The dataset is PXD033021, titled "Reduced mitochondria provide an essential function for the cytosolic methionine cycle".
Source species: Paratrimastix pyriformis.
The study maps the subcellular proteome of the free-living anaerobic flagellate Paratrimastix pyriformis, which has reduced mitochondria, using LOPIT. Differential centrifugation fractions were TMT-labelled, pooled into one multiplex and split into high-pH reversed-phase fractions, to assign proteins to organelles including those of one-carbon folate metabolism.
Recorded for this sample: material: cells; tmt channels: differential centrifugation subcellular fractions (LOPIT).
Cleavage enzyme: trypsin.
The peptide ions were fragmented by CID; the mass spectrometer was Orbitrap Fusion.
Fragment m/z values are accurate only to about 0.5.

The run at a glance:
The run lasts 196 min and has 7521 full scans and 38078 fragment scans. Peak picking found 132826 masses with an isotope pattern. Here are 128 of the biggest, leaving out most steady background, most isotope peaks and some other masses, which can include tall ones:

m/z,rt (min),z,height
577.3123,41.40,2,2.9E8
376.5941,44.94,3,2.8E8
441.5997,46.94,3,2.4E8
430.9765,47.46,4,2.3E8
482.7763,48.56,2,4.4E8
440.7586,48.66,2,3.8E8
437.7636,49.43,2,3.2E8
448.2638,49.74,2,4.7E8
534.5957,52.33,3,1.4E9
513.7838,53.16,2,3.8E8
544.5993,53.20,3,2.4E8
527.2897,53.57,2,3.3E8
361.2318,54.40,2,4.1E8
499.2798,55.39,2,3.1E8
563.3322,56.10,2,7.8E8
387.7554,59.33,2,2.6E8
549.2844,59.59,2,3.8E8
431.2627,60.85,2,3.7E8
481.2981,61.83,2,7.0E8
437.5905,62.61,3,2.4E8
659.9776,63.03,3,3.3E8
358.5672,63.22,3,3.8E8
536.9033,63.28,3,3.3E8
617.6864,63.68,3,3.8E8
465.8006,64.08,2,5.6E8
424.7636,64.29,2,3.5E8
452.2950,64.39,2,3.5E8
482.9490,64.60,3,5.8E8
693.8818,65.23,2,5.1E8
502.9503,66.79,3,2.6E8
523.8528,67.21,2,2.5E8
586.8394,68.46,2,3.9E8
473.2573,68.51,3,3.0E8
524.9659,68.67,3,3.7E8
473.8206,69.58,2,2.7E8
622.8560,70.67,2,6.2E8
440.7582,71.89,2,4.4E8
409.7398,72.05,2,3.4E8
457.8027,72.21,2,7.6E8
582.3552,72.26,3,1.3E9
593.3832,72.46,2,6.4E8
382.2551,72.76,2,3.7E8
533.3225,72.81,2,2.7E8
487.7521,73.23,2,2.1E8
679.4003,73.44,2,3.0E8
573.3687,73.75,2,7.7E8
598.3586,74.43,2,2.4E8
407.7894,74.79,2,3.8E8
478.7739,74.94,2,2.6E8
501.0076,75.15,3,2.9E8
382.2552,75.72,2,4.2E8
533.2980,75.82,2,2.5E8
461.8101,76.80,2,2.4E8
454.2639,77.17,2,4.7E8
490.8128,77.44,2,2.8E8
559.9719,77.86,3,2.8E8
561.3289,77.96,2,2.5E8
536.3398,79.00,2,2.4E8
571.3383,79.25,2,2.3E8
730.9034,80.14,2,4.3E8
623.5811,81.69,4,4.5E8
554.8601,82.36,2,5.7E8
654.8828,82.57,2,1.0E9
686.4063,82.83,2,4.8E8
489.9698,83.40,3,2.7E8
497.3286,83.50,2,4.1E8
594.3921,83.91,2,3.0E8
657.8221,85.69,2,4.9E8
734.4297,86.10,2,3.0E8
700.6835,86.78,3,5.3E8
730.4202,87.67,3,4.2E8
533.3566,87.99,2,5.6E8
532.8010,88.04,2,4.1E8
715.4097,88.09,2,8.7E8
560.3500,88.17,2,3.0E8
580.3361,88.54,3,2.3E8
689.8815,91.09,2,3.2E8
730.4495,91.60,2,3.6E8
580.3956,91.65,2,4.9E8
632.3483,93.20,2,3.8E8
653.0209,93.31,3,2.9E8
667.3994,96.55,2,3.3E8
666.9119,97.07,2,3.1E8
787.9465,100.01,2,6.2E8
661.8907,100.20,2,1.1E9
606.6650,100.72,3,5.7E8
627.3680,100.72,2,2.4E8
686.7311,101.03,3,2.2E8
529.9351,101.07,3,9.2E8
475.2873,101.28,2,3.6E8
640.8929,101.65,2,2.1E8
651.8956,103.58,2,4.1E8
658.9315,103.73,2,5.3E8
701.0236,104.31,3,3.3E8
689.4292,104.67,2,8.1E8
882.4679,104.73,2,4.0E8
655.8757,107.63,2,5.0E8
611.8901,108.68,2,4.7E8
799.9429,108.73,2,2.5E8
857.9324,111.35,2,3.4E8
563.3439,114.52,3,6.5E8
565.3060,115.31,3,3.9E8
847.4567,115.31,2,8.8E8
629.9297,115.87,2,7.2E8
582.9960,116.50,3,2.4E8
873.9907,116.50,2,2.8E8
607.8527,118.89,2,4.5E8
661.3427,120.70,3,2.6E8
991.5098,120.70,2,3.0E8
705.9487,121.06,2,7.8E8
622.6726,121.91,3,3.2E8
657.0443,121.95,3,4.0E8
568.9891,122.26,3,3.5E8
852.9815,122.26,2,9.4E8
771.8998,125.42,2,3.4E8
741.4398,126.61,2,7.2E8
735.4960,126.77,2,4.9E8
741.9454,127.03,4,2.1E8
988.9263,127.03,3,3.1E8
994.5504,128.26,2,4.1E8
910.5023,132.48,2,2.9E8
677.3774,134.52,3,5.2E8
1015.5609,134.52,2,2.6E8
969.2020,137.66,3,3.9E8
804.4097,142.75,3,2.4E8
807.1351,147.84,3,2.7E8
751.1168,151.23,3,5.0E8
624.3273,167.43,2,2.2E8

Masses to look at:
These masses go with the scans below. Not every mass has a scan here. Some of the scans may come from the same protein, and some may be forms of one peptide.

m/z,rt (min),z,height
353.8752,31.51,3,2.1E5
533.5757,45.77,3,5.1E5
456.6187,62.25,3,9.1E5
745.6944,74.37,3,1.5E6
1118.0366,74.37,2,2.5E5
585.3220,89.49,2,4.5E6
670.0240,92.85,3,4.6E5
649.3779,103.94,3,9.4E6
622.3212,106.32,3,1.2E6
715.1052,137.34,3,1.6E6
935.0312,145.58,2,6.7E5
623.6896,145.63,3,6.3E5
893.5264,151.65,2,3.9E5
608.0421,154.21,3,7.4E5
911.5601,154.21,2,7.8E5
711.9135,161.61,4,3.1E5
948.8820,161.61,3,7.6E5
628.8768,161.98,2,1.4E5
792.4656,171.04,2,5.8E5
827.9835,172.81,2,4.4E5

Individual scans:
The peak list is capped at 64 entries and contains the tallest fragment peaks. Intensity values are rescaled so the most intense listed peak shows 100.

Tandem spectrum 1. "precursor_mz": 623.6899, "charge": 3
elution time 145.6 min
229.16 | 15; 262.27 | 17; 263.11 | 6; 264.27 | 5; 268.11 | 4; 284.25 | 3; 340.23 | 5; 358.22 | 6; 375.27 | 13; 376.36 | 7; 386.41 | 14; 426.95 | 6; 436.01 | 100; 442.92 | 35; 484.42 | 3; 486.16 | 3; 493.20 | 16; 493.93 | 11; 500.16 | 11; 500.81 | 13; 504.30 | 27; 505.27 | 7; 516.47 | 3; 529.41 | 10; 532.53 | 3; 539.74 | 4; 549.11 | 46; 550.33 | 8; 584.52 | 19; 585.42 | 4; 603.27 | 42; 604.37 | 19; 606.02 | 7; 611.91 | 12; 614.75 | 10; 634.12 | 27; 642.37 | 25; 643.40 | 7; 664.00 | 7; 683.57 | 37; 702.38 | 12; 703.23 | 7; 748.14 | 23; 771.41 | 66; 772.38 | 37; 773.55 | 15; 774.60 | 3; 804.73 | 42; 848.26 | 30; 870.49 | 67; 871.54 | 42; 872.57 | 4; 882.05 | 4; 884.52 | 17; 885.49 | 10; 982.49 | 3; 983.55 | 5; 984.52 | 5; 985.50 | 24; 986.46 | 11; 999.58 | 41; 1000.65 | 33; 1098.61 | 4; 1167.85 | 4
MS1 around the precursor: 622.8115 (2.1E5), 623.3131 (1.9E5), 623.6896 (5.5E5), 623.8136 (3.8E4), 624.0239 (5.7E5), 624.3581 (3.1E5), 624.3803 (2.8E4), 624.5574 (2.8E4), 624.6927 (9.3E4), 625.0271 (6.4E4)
Possible peptides:
1) [+229.1629]-IDALEIDPAVVELSR [99%]
Protein: Methyltransferase domain-containing protein (PAPYR_4292, A0ABQ8UNI1)
Fragment ions: 436.01 -> y8 2+, 870.49 -> y8, 771.41 -> b5, 549.11 -> b8 2+, 804.73 -> b13 2+, 871.54 -> y8 isotope, 603.27 -> y5, 999.58 -> b7, 772.38 -> b5 isotope, 683.57 -> b11 2+, 442.92 -> b6 2+, 1000.65 -> b7 isotope, 848.26 -> b14 2+, 634.12 -> b10 2+, 504.30 -> y4, 642.37 -> b4, 985.50 -> y9, 748.14 -> b12 2+, 584.52 -> b9 2+, 604.37 -> y5 isotope, 262.27 -> y2, 884.52 -> b6, 493.20 -> y9 2+, 386.41 -> b5 2+, 375.27 -> y3, 702.38 -> y6, 986.46 -> y9 isotope, 500.16 -> b7 2+, 885.49 -> b6 isotope, 529.41 -> b3, 614.75 -> y11 2+, 643.40 -> b4 isotope, 703.23 -> y6 isotope, 505.27 -> y4 isotope, 358.22 -> y3-NH3, 1098.61 -> y10, 484.42 -> y9-H2O 2+, 486.16 -> y4-H2O

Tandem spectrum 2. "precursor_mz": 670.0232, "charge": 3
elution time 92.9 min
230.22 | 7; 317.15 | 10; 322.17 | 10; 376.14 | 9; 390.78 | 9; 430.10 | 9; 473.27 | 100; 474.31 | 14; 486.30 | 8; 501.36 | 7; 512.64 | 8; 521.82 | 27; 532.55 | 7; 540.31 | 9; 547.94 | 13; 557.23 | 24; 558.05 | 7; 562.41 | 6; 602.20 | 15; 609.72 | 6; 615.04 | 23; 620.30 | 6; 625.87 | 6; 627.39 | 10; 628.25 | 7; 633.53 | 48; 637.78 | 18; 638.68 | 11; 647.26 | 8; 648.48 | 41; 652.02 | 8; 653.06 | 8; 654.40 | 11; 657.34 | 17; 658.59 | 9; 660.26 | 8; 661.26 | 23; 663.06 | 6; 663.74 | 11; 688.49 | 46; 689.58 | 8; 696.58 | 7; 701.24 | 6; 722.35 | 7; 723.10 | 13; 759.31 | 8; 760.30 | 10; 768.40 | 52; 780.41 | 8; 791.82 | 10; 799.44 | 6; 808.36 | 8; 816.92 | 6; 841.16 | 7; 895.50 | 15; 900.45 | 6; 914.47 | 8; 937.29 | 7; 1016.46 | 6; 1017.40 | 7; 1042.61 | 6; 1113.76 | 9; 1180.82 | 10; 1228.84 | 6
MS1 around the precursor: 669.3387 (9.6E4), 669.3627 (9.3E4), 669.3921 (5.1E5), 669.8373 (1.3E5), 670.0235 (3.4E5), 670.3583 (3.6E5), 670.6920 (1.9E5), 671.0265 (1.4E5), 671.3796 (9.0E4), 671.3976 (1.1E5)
Possible peptides:
1) [+229.1629]-SLATSPQGAADFC[+57.0215]PK[+229.1629] [99%]
Protein: Rhamnogalacturonan II specific xylosyltransferase (PAPYR_10052, A0ABQ8UCM2)
Fragment ions: 473.27 -> y2, 768.40 -> b13 2+, 633.53 -> y3, 688.49 -> b12 2+, 521.82 -> b9 2+, 557.23 -> b10 2+, 615.04 -> b11 2+, 602.20 -> b4, 895.50 -> y5, 474.31 -> y2 isotope, 547.94 -> y8 2+, 317.15 -> b1, 390.78 -> y4 2+, 1113.76 -> b10, 430.10 -> b2, 376.14 -> y1, 914.47 -> b7, 660.26 -> y10 2+, 759.31 -> b13-H2O 2+, 780.41 -> y4, 486.30 -> b8 2+, 501.36 -> b3, 816.92 -> b14 2+, 1042.61 -> b9

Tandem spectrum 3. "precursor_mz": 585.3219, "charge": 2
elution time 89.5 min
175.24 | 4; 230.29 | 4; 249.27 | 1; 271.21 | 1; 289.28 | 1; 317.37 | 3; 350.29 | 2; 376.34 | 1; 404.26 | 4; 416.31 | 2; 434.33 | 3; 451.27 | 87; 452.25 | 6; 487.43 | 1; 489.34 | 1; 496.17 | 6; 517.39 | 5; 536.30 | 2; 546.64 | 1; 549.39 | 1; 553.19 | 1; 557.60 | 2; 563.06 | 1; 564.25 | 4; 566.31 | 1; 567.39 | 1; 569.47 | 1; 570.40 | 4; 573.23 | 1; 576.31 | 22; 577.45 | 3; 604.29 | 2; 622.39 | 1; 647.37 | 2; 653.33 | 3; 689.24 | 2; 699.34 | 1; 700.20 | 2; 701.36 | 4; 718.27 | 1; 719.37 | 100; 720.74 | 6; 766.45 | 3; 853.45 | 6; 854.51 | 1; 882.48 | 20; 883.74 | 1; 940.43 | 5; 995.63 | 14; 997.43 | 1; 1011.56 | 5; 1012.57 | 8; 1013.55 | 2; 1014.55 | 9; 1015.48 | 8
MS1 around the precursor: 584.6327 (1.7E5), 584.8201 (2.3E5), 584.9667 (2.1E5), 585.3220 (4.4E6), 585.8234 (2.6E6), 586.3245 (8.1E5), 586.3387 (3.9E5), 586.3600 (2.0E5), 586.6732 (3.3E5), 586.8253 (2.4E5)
Possible peptides:
1) [+229.1629]-SSLSDYLR [99%]
Protein: Myb-like domain-containing protein (PAPYR_9068, A0ABQ8U989)
Fragment ions: 719.37 -> b5, 451.27 -> y3, 576.31 -> precursor-H2O 2+, 882.48 -> b6, 995.63 -> b7, 452.25 -> y3 isotope, 853.45 -> y7, 517.39 -> b3, 175.24 -> y1, 701.36 -> b5-H2O, 404.26 -> b2, 434.33 -> y3-NH3, 317.37 -> b1, 653.33 -> y5, 766.45 -> y6, 604.29 -> b4

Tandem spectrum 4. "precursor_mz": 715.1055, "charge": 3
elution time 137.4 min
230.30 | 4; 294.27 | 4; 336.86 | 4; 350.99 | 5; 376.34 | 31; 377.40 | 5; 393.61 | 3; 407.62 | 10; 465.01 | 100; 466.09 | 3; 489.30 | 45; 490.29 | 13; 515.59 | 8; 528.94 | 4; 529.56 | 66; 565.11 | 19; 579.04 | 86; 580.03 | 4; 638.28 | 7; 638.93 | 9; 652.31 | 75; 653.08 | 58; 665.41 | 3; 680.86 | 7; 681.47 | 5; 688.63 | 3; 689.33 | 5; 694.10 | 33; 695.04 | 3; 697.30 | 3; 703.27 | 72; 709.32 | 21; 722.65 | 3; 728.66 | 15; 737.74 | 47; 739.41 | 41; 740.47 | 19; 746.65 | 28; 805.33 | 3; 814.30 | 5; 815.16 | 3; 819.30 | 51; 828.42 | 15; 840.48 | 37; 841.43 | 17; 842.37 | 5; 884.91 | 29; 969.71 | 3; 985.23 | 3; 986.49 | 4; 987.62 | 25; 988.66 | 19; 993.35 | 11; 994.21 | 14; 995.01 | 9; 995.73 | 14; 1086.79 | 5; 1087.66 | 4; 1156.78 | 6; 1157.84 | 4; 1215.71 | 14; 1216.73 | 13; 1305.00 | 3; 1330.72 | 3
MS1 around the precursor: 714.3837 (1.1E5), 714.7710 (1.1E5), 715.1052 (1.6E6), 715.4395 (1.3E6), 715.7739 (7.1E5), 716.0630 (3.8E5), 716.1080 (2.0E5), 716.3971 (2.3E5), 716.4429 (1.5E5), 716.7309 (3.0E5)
Possible peptides:
1) [+229.1629]-K[+229.1629]LIDEVFTSYLK[+229.1629] [99%]
Protein: Myb-like domain-containing protein (PAPYR_9068, A0ABQ8U989)
Fragment ions: 465.01 -> b4 2+, 579.04 -> b6 2+, 652.31 -> y3, 703.27 -> b8 2+, 529.56 -> b5 2+, 489.30 -> y2, 739.41 -> y4, 840.48 -> y5, 694.10 -> b8-H2O 2+, 376.34 -> y1, 884.91 -> b11 2+, 746.65 -> b9 2+, 987.62 -> y6, 709.32 -> precursor-H2O 3+, 740.47 -> y4 isotope, 988.66 -> y6 isotope, 841.43 -> y5 isotope, 828.42 -> b10 2+, 1215.71 -> y8, 1216.73 -> y8 isotope, 490.29 -> y2 isotope, 407.62 -> b3 2+, 1156.78 -> b6, 377.40 -> y1 isotope, 1157.84 -> b6 isotope, 294.27 -> b1 2+, 722.65 -> y10 2+, 1330.72 -> y9

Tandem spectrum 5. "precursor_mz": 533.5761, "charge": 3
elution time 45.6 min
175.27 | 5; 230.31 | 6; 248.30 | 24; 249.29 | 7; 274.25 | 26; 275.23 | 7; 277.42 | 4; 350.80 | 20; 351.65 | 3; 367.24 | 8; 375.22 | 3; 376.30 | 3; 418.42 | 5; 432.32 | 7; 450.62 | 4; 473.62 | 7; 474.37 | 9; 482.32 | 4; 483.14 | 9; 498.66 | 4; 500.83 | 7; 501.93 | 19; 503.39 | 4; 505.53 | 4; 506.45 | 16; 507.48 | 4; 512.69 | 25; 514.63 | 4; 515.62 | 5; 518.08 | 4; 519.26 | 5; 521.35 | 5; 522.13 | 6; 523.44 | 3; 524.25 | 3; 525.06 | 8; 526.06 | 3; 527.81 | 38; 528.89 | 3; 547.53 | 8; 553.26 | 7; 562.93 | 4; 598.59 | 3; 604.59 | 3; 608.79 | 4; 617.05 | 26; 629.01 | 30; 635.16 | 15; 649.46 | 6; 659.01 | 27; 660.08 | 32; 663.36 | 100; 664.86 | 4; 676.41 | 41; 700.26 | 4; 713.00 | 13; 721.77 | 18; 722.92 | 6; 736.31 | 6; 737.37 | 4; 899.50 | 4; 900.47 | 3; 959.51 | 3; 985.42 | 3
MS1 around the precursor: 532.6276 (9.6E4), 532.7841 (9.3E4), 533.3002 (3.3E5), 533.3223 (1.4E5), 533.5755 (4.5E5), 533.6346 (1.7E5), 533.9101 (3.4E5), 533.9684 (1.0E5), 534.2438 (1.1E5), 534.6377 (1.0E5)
Possible peptides:
1) [+229.1629]-HDAM[+15.9949]YTEMAER [99%]
Protein: Adenosine kinase (PAPYR_5694, A0ABQ8UGW6)
Fragment ions: 527.81 -> precursor-H2O 3+, 617.05 -> y10 2+, 350.80 -> b4 2+, 506.45 -> y4, 635.16 -> y5, 713.00 -> b10 2+, 483.14 -> b6 2+, 547.53 -> b7 2+, 367.24 -> b1, 432.32 -> b5 2+, 553.26 -> b3, 736.31 -> y6, 175.27 -> y1, 700.26 -> b4, 899.50 -> y7, 507.48 -> y4 isotope, 482.32 -> b2, 737.37 -> y6 isotope, 375.22 -> y3, 900.47 -> y7 isotope

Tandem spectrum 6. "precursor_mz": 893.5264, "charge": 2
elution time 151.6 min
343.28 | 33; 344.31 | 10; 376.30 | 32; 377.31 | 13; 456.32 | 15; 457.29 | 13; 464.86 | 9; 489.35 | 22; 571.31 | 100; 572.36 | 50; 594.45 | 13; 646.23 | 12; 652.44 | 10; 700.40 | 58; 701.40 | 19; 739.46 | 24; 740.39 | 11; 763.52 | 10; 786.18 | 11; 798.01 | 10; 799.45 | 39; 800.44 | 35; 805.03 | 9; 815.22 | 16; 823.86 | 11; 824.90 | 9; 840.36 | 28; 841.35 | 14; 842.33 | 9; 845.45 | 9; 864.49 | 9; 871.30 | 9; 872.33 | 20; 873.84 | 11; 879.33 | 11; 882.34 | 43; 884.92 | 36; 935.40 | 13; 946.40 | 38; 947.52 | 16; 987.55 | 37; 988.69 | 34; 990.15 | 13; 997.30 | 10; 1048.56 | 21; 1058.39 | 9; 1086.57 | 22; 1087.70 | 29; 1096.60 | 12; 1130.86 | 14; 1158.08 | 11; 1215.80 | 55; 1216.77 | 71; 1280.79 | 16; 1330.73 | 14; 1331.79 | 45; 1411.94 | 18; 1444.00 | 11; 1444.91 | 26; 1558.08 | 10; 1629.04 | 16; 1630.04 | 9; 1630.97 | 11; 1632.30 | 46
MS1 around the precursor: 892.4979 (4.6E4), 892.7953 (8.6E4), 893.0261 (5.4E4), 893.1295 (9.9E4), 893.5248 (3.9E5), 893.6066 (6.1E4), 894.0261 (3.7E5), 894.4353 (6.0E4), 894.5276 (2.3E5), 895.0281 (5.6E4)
Relative to scan 4, this peptide measures about 357.26 Da lighter. Recurring here: scan 4's y1, y2, y3, y4, y5, y6, y8 and y9. Moved by the same mass: scan 4's b6 to 799.45 (b5 here).
Possible peptides:
1) [+229.1629]-LIDEVFTSYLK[+229.1629] [99%]
Protein: Myb-like domain-containing protein (PAPYR_9068, A0ABQ8U989)
Fragment ions: 571.31 -> b3, 700.40 -> b4, 1215.80 -> y8, 572.36 -> b3 isotope, 799.45 -> b5, 946.40 -> b6, 987.55 -> y6, 884.92 -> precursor-H2O 2+, 343.28 -> b1, 376.30 -> y1, 840.36 -> y5, 739.46 -> y4, 1086.57 -> y7, 489.35 -> y2, 701.40 -> b4 isotope, 947.52 -> b6 isotope, 456.32 -> b2, 1330.73 -> y9, 841.35 -> y5 isotope, 740.39 -> y4 isotope, 652.44 -> y3

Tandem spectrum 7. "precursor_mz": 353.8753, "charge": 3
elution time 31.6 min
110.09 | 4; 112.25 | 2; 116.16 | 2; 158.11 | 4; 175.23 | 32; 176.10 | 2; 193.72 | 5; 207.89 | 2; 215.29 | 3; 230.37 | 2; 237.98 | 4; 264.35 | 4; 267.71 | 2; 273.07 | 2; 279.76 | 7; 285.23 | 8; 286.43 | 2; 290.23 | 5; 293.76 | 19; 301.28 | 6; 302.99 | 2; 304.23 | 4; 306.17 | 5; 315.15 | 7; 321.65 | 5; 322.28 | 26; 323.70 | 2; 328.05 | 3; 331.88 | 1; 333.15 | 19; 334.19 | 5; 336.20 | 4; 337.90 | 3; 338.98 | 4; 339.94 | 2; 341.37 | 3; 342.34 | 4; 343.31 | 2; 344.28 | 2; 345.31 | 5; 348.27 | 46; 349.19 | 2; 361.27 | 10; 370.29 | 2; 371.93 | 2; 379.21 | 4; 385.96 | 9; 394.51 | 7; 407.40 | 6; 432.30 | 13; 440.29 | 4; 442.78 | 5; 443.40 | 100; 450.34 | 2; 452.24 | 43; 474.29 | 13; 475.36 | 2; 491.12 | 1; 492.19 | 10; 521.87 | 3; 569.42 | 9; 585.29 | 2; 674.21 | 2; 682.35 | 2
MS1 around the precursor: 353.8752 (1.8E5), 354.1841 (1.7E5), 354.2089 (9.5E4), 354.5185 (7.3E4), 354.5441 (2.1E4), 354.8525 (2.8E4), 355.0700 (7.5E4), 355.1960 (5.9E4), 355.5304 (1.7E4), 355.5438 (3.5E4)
Possible peptides:
1) [+229.1629]-RAELADR [75%]
Protein: Nucleolar protein of 40 kDa (PAPYR_7831, A0ABQ8UBZ8), if the peptide is right
Fragment ions: 443.40 -> b6 2+, 348.27 -> precursor-H2O 3+, 175.23 -> y1, 293.76 -> b3 2+ or y5-NH3 2+, 474.29 -> y4, 361.27 -> y3, 569.42 -> b3-NH3, 385.96 -> b5 2+, 290.23 -> y2, 337.90 -> y6 2+, 344.28 -> y3-NH3, 475.36 -> y4 isotope

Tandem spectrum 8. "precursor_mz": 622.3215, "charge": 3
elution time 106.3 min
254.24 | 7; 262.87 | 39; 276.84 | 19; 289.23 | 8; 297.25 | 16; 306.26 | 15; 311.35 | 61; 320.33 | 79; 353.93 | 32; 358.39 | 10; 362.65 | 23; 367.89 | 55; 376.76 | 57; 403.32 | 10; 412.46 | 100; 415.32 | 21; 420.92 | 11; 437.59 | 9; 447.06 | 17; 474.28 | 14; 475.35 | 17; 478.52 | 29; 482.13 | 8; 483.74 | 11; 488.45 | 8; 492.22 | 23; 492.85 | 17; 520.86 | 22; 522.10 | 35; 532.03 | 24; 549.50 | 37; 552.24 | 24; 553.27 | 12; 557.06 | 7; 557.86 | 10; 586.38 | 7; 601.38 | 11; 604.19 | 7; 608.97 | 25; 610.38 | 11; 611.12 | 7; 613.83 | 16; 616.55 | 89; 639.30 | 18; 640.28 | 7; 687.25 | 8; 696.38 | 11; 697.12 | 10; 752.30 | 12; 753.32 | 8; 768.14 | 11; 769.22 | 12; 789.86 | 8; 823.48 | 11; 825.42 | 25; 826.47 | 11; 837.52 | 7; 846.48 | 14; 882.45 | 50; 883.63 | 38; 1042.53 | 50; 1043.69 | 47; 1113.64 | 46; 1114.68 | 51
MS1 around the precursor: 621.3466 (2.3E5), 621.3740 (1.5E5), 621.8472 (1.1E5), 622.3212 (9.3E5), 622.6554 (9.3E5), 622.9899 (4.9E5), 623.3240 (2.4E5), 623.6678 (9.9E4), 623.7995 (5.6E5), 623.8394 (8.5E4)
Possible peptides:
1) [+229.1629]-QGHSIAC[+57.0215]GGFFWLR [99%]
Protein: Rhamnogalacturonan II specific xylosyltransferase (PAPYR_10052, A0ABQ8UCM2)
Fragment ions: 412.46 -> b6 2+, 616.55 -> precursor-H2O 3+, 320.33 -> b4 2+, 376.76 -> b5 2+, 1042.53 -> y8, 882.45 -> y7, 1113.64 -> y9, 549.50 -> b9 2+, 522.10 -> y8 2+, 825.42 -> y6, 552.24 -> b3, 492.22 -> b7 2+, 520.86 -> b8 2+, 415.32 -> b2, 276.84 -> b3 2+, 639.30 -> b4, 613.83 -> y10 2+ or b10-H2O 2+, 474.28 -> y3, 752.30 -> b5, 696.38 -> b11 2+, 823.48 -> b6, 826.47 -> y6 isotope, 789.86 -> b12 2+, 640.28 -> b4 isotope

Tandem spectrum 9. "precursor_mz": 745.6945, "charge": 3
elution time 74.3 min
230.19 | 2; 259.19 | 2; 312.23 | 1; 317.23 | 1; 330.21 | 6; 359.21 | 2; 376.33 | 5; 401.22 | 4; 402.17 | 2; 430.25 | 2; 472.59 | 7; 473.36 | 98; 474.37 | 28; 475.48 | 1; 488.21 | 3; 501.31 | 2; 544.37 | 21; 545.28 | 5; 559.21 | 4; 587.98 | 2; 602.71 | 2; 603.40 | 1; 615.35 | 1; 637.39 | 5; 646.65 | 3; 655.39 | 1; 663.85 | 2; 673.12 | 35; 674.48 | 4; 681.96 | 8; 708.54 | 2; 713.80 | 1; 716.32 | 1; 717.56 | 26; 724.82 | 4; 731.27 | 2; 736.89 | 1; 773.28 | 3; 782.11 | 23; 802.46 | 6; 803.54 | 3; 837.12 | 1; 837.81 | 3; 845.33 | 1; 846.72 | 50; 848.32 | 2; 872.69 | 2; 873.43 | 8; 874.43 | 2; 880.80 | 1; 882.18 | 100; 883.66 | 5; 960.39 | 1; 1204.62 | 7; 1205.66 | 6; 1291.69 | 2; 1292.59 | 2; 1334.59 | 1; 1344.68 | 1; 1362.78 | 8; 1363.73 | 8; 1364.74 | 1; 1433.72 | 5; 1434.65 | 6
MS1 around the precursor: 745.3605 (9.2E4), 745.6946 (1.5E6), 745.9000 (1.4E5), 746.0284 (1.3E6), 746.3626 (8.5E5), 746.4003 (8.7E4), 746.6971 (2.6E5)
Possible peptides:
1) [+229.1629]-SIANDDDDESAAEEAPK[+229.1629] [99%]
Protein: Myb-like domain-containing protein (PAPYR_9068, A0ABQ8U989)
Fragment ions: 882.18 -> b15 2+, 473.36 -> y2, 846.72 -> b14 2+, 673.12 -> b11-H2O 2+ or y4, 474.37 -> y2 isotope, 717.56 -> b12 2+, 782.11 -> b13 2+, 544.37 -> y3, 873.43 -> y6, 1363.73 -> b11 isotope, 1362.78 -> b11, 681.96 -> b11 2+, 1204.62 -> b9, 1205.66 -> b9 isotope, 802.46 -> y5, 545.28 -> y3 isotope, 1433.72 -> b12, 376.33 -> y1, 637.39 -> b10-H2O 2+, 803.54 -> y5 isotope, 646.65 -> b10 2+, 874.43 -> y6 isotope, 1291.69 -> b10, 602.71 -> b9 2+, 430.25 -> b2, 501.31 -> b3

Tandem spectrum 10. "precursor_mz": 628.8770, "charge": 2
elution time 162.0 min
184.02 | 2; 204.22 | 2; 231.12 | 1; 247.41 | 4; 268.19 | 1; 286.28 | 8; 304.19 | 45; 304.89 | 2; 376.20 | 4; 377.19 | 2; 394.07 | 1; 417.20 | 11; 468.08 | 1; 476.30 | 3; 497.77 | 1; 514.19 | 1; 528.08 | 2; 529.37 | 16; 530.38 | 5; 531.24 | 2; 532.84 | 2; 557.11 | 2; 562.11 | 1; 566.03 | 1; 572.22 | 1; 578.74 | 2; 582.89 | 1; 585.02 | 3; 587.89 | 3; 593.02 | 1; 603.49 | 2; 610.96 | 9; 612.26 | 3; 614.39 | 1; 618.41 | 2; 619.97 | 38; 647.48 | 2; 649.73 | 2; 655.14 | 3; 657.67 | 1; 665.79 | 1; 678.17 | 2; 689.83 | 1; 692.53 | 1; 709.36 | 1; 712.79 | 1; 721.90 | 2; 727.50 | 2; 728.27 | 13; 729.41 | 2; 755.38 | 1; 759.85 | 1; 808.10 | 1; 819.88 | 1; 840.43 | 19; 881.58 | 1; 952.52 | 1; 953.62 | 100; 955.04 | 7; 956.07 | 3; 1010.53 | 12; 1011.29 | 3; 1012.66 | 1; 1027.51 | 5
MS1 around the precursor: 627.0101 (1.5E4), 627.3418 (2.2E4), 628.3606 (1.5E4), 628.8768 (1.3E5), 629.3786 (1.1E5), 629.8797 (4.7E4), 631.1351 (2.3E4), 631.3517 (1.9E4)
Possible peptides: no peptide assigned

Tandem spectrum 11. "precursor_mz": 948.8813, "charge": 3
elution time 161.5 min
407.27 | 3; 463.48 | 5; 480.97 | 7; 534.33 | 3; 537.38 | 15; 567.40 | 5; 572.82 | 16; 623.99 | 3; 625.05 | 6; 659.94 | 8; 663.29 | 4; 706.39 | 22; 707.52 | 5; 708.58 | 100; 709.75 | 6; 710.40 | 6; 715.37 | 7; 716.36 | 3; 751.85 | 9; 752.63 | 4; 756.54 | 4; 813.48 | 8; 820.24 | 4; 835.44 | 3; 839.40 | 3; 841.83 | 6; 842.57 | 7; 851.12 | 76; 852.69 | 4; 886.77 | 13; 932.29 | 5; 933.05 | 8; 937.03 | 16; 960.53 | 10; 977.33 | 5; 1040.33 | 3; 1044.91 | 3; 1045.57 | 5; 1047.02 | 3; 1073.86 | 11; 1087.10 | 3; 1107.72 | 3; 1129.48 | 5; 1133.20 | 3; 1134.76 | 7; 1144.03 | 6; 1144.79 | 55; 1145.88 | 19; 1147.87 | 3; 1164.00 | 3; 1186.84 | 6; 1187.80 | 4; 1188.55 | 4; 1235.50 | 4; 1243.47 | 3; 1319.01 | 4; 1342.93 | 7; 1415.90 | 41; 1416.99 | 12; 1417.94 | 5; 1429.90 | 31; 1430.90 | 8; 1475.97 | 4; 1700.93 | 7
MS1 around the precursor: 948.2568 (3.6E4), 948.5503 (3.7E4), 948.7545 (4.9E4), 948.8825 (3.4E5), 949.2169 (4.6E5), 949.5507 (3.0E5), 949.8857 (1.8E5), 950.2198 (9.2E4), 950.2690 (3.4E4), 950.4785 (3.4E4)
Possible peptides:
1) [+229.1629]-ALQTIGFLAPTSPPSPLTNFVSK[+229.1629] [99%]
Protein: Uncharacterized protein (PAPYR_6281, A0ABQ8UFH6)
Fragment ions: 708.58 -> y11 2+, 851.12 -> y14 2+, 1144.79 -> b9, 1415.90 -> y11, 1429.90 -> b12, 706.39 -> b12-H2O 2+, 1145.88 -> b9 isotope, 572.82 -> b9 2+, 537.38 -> b8 2+, 886.77 -> y15 2+, 1416.99 -> y11 isotope, 1073.86 -> b8, 960.53 -> b7, 751.85 -> y12 2+, 813.48 -> b6, 659.94 -> y10 2+, 1430.90 -> b12 isotope, 1700.93 -> y14, 1134.76 -> y8, 1342.93 -> b11, 463.48 -> y2, 1235.50 -> b22 2+, 1319.01 -> y10, 756.54 -> b5

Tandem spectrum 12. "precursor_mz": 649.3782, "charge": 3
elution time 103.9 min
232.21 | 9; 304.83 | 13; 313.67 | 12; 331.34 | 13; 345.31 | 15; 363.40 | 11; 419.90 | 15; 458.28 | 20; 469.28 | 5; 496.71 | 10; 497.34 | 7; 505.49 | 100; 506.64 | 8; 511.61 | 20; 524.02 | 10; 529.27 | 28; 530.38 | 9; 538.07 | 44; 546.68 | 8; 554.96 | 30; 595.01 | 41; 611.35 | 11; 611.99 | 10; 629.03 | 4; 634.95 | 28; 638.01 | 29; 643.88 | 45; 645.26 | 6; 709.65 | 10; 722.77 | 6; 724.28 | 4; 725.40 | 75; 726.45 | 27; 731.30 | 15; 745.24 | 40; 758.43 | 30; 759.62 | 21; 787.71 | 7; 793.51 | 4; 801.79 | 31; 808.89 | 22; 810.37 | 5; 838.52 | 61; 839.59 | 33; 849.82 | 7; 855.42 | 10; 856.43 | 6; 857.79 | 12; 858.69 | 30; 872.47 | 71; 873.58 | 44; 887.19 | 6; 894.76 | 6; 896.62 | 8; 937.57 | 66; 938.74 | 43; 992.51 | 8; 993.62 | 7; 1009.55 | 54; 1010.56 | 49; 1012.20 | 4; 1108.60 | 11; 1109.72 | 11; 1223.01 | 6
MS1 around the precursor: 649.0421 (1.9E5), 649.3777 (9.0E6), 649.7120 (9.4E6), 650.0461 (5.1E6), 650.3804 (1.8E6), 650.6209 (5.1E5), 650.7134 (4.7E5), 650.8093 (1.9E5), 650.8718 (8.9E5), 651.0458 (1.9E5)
Possible peptides:
1) [+229.1629]-TPTPVLVHNNWIIGR [99%]
Protein: Rhamnogalacturonan II specific xylosyltransferase (PAPYR_10052, A0ABQ8UCM2)
Fragment ions: 505.49 -> y8 2+, 725.40 -> b5, 872.47 -> y7, 937.57 -> b7, 838.52 -> b6, 1009.55 -> y8, 873.58 -> y7 isotope, 538.07 -> b8 2+, 938.74 -> b7 isotope, 595.01 -> b9 2+, 745.24 -> b11 2+, 839.59 -> b6 isotope, 801.79 -> b12 2+, 758.43 -> y6, 554.96 -> y9 2+, 529.27 -> b3, 726.45 -> b5 isotope, 808.89 -> y14 2+, 458.28 -> y4, 345.31 -> y3, 419.90 -> b6 2+, 331.34 -> b1, 313.67 -> b4 2+ or y5-H2O 2+, 857.79 -> b13 2+, 611.35 -> y10 2+, 363.40 -> b5 2+, 1108.60 -> y9, 855.42 -> y7-NH3, 709.65 -> y12 2+, 530.38 -> b3 isotope, 232.21 -> y2, 992.51 -> y8-NH3, 856.43 -> y7-NH3 isotope, 469.28 -> b7 2+

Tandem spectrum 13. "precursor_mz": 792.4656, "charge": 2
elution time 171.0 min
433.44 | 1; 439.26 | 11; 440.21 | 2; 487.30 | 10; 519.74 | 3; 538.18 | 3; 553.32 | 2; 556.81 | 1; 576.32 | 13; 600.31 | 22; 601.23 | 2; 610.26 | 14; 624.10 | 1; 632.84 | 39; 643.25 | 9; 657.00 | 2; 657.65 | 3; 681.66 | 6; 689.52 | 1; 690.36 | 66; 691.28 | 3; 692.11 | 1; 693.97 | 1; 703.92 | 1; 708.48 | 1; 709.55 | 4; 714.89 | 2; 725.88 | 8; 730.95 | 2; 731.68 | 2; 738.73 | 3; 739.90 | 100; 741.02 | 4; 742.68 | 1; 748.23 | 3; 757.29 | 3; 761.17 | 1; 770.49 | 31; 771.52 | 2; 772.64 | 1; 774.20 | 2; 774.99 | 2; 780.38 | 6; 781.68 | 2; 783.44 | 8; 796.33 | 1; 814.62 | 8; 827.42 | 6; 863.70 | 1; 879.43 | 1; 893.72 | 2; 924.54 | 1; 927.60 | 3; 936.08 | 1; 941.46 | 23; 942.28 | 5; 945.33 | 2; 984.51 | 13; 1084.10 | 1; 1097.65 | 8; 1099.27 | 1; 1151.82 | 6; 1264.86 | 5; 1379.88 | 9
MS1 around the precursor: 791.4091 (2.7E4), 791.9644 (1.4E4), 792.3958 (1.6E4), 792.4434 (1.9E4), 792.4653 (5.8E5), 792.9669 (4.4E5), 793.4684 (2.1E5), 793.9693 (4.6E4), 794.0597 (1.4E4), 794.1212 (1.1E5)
Possible peptides:
1) [+229.1629]-GSILGLGNPLLDVS [99%]
Protein: Adenosine kinase (PAPYR_5694, A0ABQ8UGW6)
Fragment ions: 770.49 -> b6, 941.46 -> b8, 600.31 -> b4, 984.51 -> y10, 487.30 -> b3, 1379.88 -> b12, 643.25 -> y6, 814.62 -> y8, 1097.65 -> y11, 783.44 -> precursor-H2O 2+, 827.42 -> b7, 1151.82 -> b10, 942.28 -> b8 isotope, 1264.86 -> b11, 757.29 -> y7, 657.65 -> b5, 927.60 -> y9, 771.52 -> b6 isotope, 601.23 -> b4 isotope

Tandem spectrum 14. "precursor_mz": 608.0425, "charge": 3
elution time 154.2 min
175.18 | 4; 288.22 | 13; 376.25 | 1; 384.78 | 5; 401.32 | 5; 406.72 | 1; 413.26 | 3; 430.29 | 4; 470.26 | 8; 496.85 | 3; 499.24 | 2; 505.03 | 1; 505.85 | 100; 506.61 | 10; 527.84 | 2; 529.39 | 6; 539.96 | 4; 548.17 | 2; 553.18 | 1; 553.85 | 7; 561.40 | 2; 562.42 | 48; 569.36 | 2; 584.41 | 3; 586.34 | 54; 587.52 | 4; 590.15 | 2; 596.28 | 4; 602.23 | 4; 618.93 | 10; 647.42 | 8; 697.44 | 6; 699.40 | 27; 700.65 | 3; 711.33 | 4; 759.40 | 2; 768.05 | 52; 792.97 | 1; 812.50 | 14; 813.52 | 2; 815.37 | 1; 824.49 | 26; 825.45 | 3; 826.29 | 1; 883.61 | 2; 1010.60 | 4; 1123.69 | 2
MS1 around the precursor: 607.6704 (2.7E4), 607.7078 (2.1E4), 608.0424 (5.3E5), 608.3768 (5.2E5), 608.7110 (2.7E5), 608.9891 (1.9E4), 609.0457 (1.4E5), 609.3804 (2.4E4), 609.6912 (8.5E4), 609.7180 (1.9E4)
Possible peptides:
1) [+229.1629]-SLPGLAGNALLGQLLR [99%]
Protein: Uncharacterized protein (PAPYR_6281, A0ABQ8UFH6)
Fragment ions: 505.85 -> b9 2+, 586.34 -> y5, 768.05 -> b14 2+, 562.42 -> b10 2+, 699.40 -> y6, 824.49 -> b15 2+, 812.50 -> y7, 288.22 -> y2, 618.93 -> b11 2+, 470.26 -> b8 2+, 647.42 -> b12 2+, 529.39 -> y4, 697.44 -> b5, 401.32 -> y3, 384.78 -> b6 2+, 602.23 -> precursor-H2O 3+, 430.29 -> b2, 711.33 -> b13 2+, 587.52 -> y5 isotope, 175.18 -> y1, 1010.60 -> b9, 584.41 -> b4, 496.85 -> b9-H2O 2+, 813.52 -> y7 isotope, 883.61 -> y8, 1123.69 -> b10

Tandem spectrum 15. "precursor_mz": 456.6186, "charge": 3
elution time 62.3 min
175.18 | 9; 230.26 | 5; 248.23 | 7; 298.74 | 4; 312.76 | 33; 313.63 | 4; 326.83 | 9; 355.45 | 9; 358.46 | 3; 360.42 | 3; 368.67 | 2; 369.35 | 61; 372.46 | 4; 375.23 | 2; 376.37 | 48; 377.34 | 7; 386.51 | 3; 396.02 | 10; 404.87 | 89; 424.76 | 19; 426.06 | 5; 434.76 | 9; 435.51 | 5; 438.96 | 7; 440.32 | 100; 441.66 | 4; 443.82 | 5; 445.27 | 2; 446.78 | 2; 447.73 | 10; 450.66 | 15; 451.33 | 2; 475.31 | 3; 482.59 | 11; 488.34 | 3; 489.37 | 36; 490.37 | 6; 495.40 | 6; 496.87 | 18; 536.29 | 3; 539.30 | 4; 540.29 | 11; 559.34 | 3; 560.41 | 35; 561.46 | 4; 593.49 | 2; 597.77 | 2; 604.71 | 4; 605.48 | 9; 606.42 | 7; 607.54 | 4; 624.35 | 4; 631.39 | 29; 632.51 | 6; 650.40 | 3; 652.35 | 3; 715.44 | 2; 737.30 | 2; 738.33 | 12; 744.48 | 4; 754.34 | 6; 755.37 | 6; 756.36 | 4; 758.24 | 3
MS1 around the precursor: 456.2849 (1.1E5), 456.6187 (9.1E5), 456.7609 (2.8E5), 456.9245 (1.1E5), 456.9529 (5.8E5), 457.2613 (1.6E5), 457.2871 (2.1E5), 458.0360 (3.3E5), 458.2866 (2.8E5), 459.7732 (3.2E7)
Possible peptides:
1) [+229.1629]-AGHELAAIK[+229.1629] [99%]
Protein: Adenosine kinase (PAPYR_5694, A0ABQ8UGW6)
Fragment ions: 440.32 -> b7 2+, 404.87 -> b6 2+, 369.35 -> b5 2+, 376.37 -> y1, 489.37 -> y2, 560.41 -> y3, 312.76 -> b4 2+, 631.39 -> y4, 496.87 -> b8 2+ or y7-H2O 2+, 450.66 -> precursor-H2O 3+, 396.02 -> b6-H2O 2+, 377.34 -> y1 isotope, 490.37 -> y2 isotope, 632.51 -> y4 isotope, 495.40 -> b3, 624.35 -> b4, 561.46 -> y3 isotope, 744.48 -> y5, 737.30 -> b5

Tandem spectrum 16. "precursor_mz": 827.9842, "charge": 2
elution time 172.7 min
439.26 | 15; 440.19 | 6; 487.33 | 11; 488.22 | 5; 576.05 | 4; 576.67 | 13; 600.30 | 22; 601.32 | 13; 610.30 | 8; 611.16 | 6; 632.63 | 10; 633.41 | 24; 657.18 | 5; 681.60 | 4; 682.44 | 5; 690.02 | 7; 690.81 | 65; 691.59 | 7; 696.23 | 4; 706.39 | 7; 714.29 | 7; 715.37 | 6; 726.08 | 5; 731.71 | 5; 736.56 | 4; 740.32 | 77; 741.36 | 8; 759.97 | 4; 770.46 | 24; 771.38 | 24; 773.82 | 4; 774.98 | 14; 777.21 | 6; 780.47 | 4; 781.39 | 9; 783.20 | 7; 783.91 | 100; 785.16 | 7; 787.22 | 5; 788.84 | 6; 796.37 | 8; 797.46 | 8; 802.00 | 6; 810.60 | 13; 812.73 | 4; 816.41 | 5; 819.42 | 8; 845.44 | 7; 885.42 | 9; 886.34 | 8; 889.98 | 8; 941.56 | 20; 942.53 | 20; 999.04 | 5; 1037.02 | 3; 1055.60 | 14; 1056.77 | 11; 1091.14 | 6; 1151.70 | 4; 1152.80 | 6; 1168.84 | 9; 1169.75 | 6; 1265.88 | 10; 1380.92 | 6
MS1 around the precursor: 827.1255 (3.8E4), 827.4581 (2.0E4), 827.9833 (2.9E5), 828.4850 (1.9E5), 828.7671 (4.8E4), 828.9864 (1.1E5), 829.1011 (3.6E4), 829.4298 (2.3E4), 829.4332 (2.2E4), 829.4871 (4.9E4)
Compared with scan 13, the neutral mass is about 71.04 Da heavier. The peaks in common include that scan's b3, b4, b6, b8 and b10. Moved by the same mass: scan 13's y8 to 885.42 (y9 here), y10 to 1055.60 (y11 here), y11 to 1168.84 (y12 here).
Possible peptides:
1) [+229.1629]-GSILGLGNPLLDVSA [80%]
Protein: Adenosine kinase (PAPYR_5694, A0ABQ8UGW6), if the peptide is right
Fragment ions: 770.46 -> b6, 600.30 -> b4, 941.56 -> b8, 1055.60 -> y11, 487.33 -> b3, 1056.77 -> y11 isotope, 885.42 -> y9, 1168.84 -> y12, 1169.75 -> y12 isotope, 488.22 -> b3 isotope, 1151.70 -> b10

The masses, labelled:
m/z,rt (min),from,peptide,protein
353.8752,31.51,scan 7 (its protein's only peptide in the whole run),[+229.1629]-RAELADR (uncertain),"Nucleolar protein of 40 kDa (A0ABQ8UBZ8), if the peptide is right (rests on one peptide)"
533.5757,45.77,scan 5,[+229.1629]-HDAM[+15.9949]YTEMAER,Adenosine kinase (A0ABQ8UGW6)
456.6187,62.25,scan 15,[+229.1629]-AGHELAAIK[+229.1629],Adenosine kinase (A0ABQ8UGW6)
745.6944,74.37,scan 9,[+229.1629]-SIANDDDDESAAEEAPK[+229.1629],Myb-like domain-containing protein (A0ABQ8U989)
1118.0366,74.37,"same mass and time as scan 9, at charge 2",[+229.1629]-SIANDDDDESAAEEAPK[+229.1629],Myb-like domain-containing protein (A0ABQ8U989)
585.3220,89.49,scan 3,[+229.1629]-SSLSDYLR,Myb-like domain-containing protein (A0ABQ8U989)
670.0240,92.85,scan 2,[+229.1629]-SLATSPQGAADFC[+57.0215]PK[+229.1629],Rhamnogalacturonan II specific xylosyltransferase (A0ABQ8UCM2)
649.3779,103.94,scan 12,[+229.1629]-TPTPVLVHNNWIIGR,Rhamnogalacturonan II specific xylosyltransferase (A0ABQ8UCM2)
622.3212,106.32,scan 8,[+229.1629]-QGHSIAC[+57.0215]GGFFWLR,Rhamnogalacturonan II specific xylosyltransferase (A0ABQ8UCM2)
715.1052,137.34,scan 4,[+229.1629]-K[+229.1629]LIDEVFTSYLK[+229.1629],Myb-like domain-containing protein (A0ABQ8U989)
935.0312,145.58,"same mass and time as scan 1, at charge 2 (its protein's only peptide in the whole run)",[+229.1629]-IDALEIDPAVVELSR,Methyltransferase domain-containing protein (A0ABQ8UNI1) (rests on one peptide)
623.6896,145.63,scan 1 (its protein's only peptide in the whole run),[+229.1629]-IDALEIDPAVVELSR,Methyltransferase domain-containing protein (A0ABQ8UNI1) (rests on one peptide)
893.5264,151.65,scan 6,[+229.1629]-LIDEVFTSYLK[+229.1629],Myb-like domain-containing protein (A0ABQ8U989)
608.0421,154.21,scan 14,[+229.1629]-SLPGLAGNALLGQLLR,Uncharacterized protein (A0ABQ8UFH6)
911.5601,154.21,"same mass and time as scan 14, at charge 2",[+229.1629]-SLPGLAGNALLGQLLR,Uncharacterized protein (A0ABQ8UFH6)
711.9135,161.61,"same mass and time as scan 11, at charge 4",[+229.1629]-ALQTIGFLAPTSPPSPLTNFVSK[+229.1629],Uncharacterized protein (A0ABQ8UFH6)
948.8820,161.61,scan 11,[+229.1629]-ALQTIGFLAPTSPPSPLTNFVSK[+229.1629],Uncharacterized protein (A0ABQ8UFH6)
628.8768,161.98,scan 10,no label,-
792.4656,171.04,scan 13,[+229.1629]-GSILGLGNPLLDVS,Adenosine kinase (A0ABQ8UGW6)
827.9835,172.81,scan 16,[+229.1629]-GSILGLGNPLLDVSA (uncertain),"Adenosine kinase (A0ABQ8UGW6), if the peptide is right"

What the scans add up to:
- Scans 2, 8 and 12: 3 peptides of Rhamnogalacturonan II specific xylosyltransferase (PAPYR_10052, A0ABQ8UCM2). These scans cover residues 50-64, 798-811 and 886-900 of its 929 residues.
- Scans 3, 4, 6 and 9: 4 peptides of Myb-like domain-containing protein (PAPYR_9068, A0ABQ8U989). These scans cover residues 45-56, 92-99 and 468-484 of its 704 residues.
- Scans 5, 13 and 15: 3 peptides of Adenosine kinase (PAPYR_5694, A0ABQ8UGW6). These scans cover residues 8-21, 46-56 and 327-335 of its 344 residues. Scan 16 may belong here too.
- Scans 11 and 14: 2 peptides of Uncharacterized protein (PAPYR_6281, A0ABQ8UFH6). These scans cover residues 141-156 and 424-446 of its 809 residues.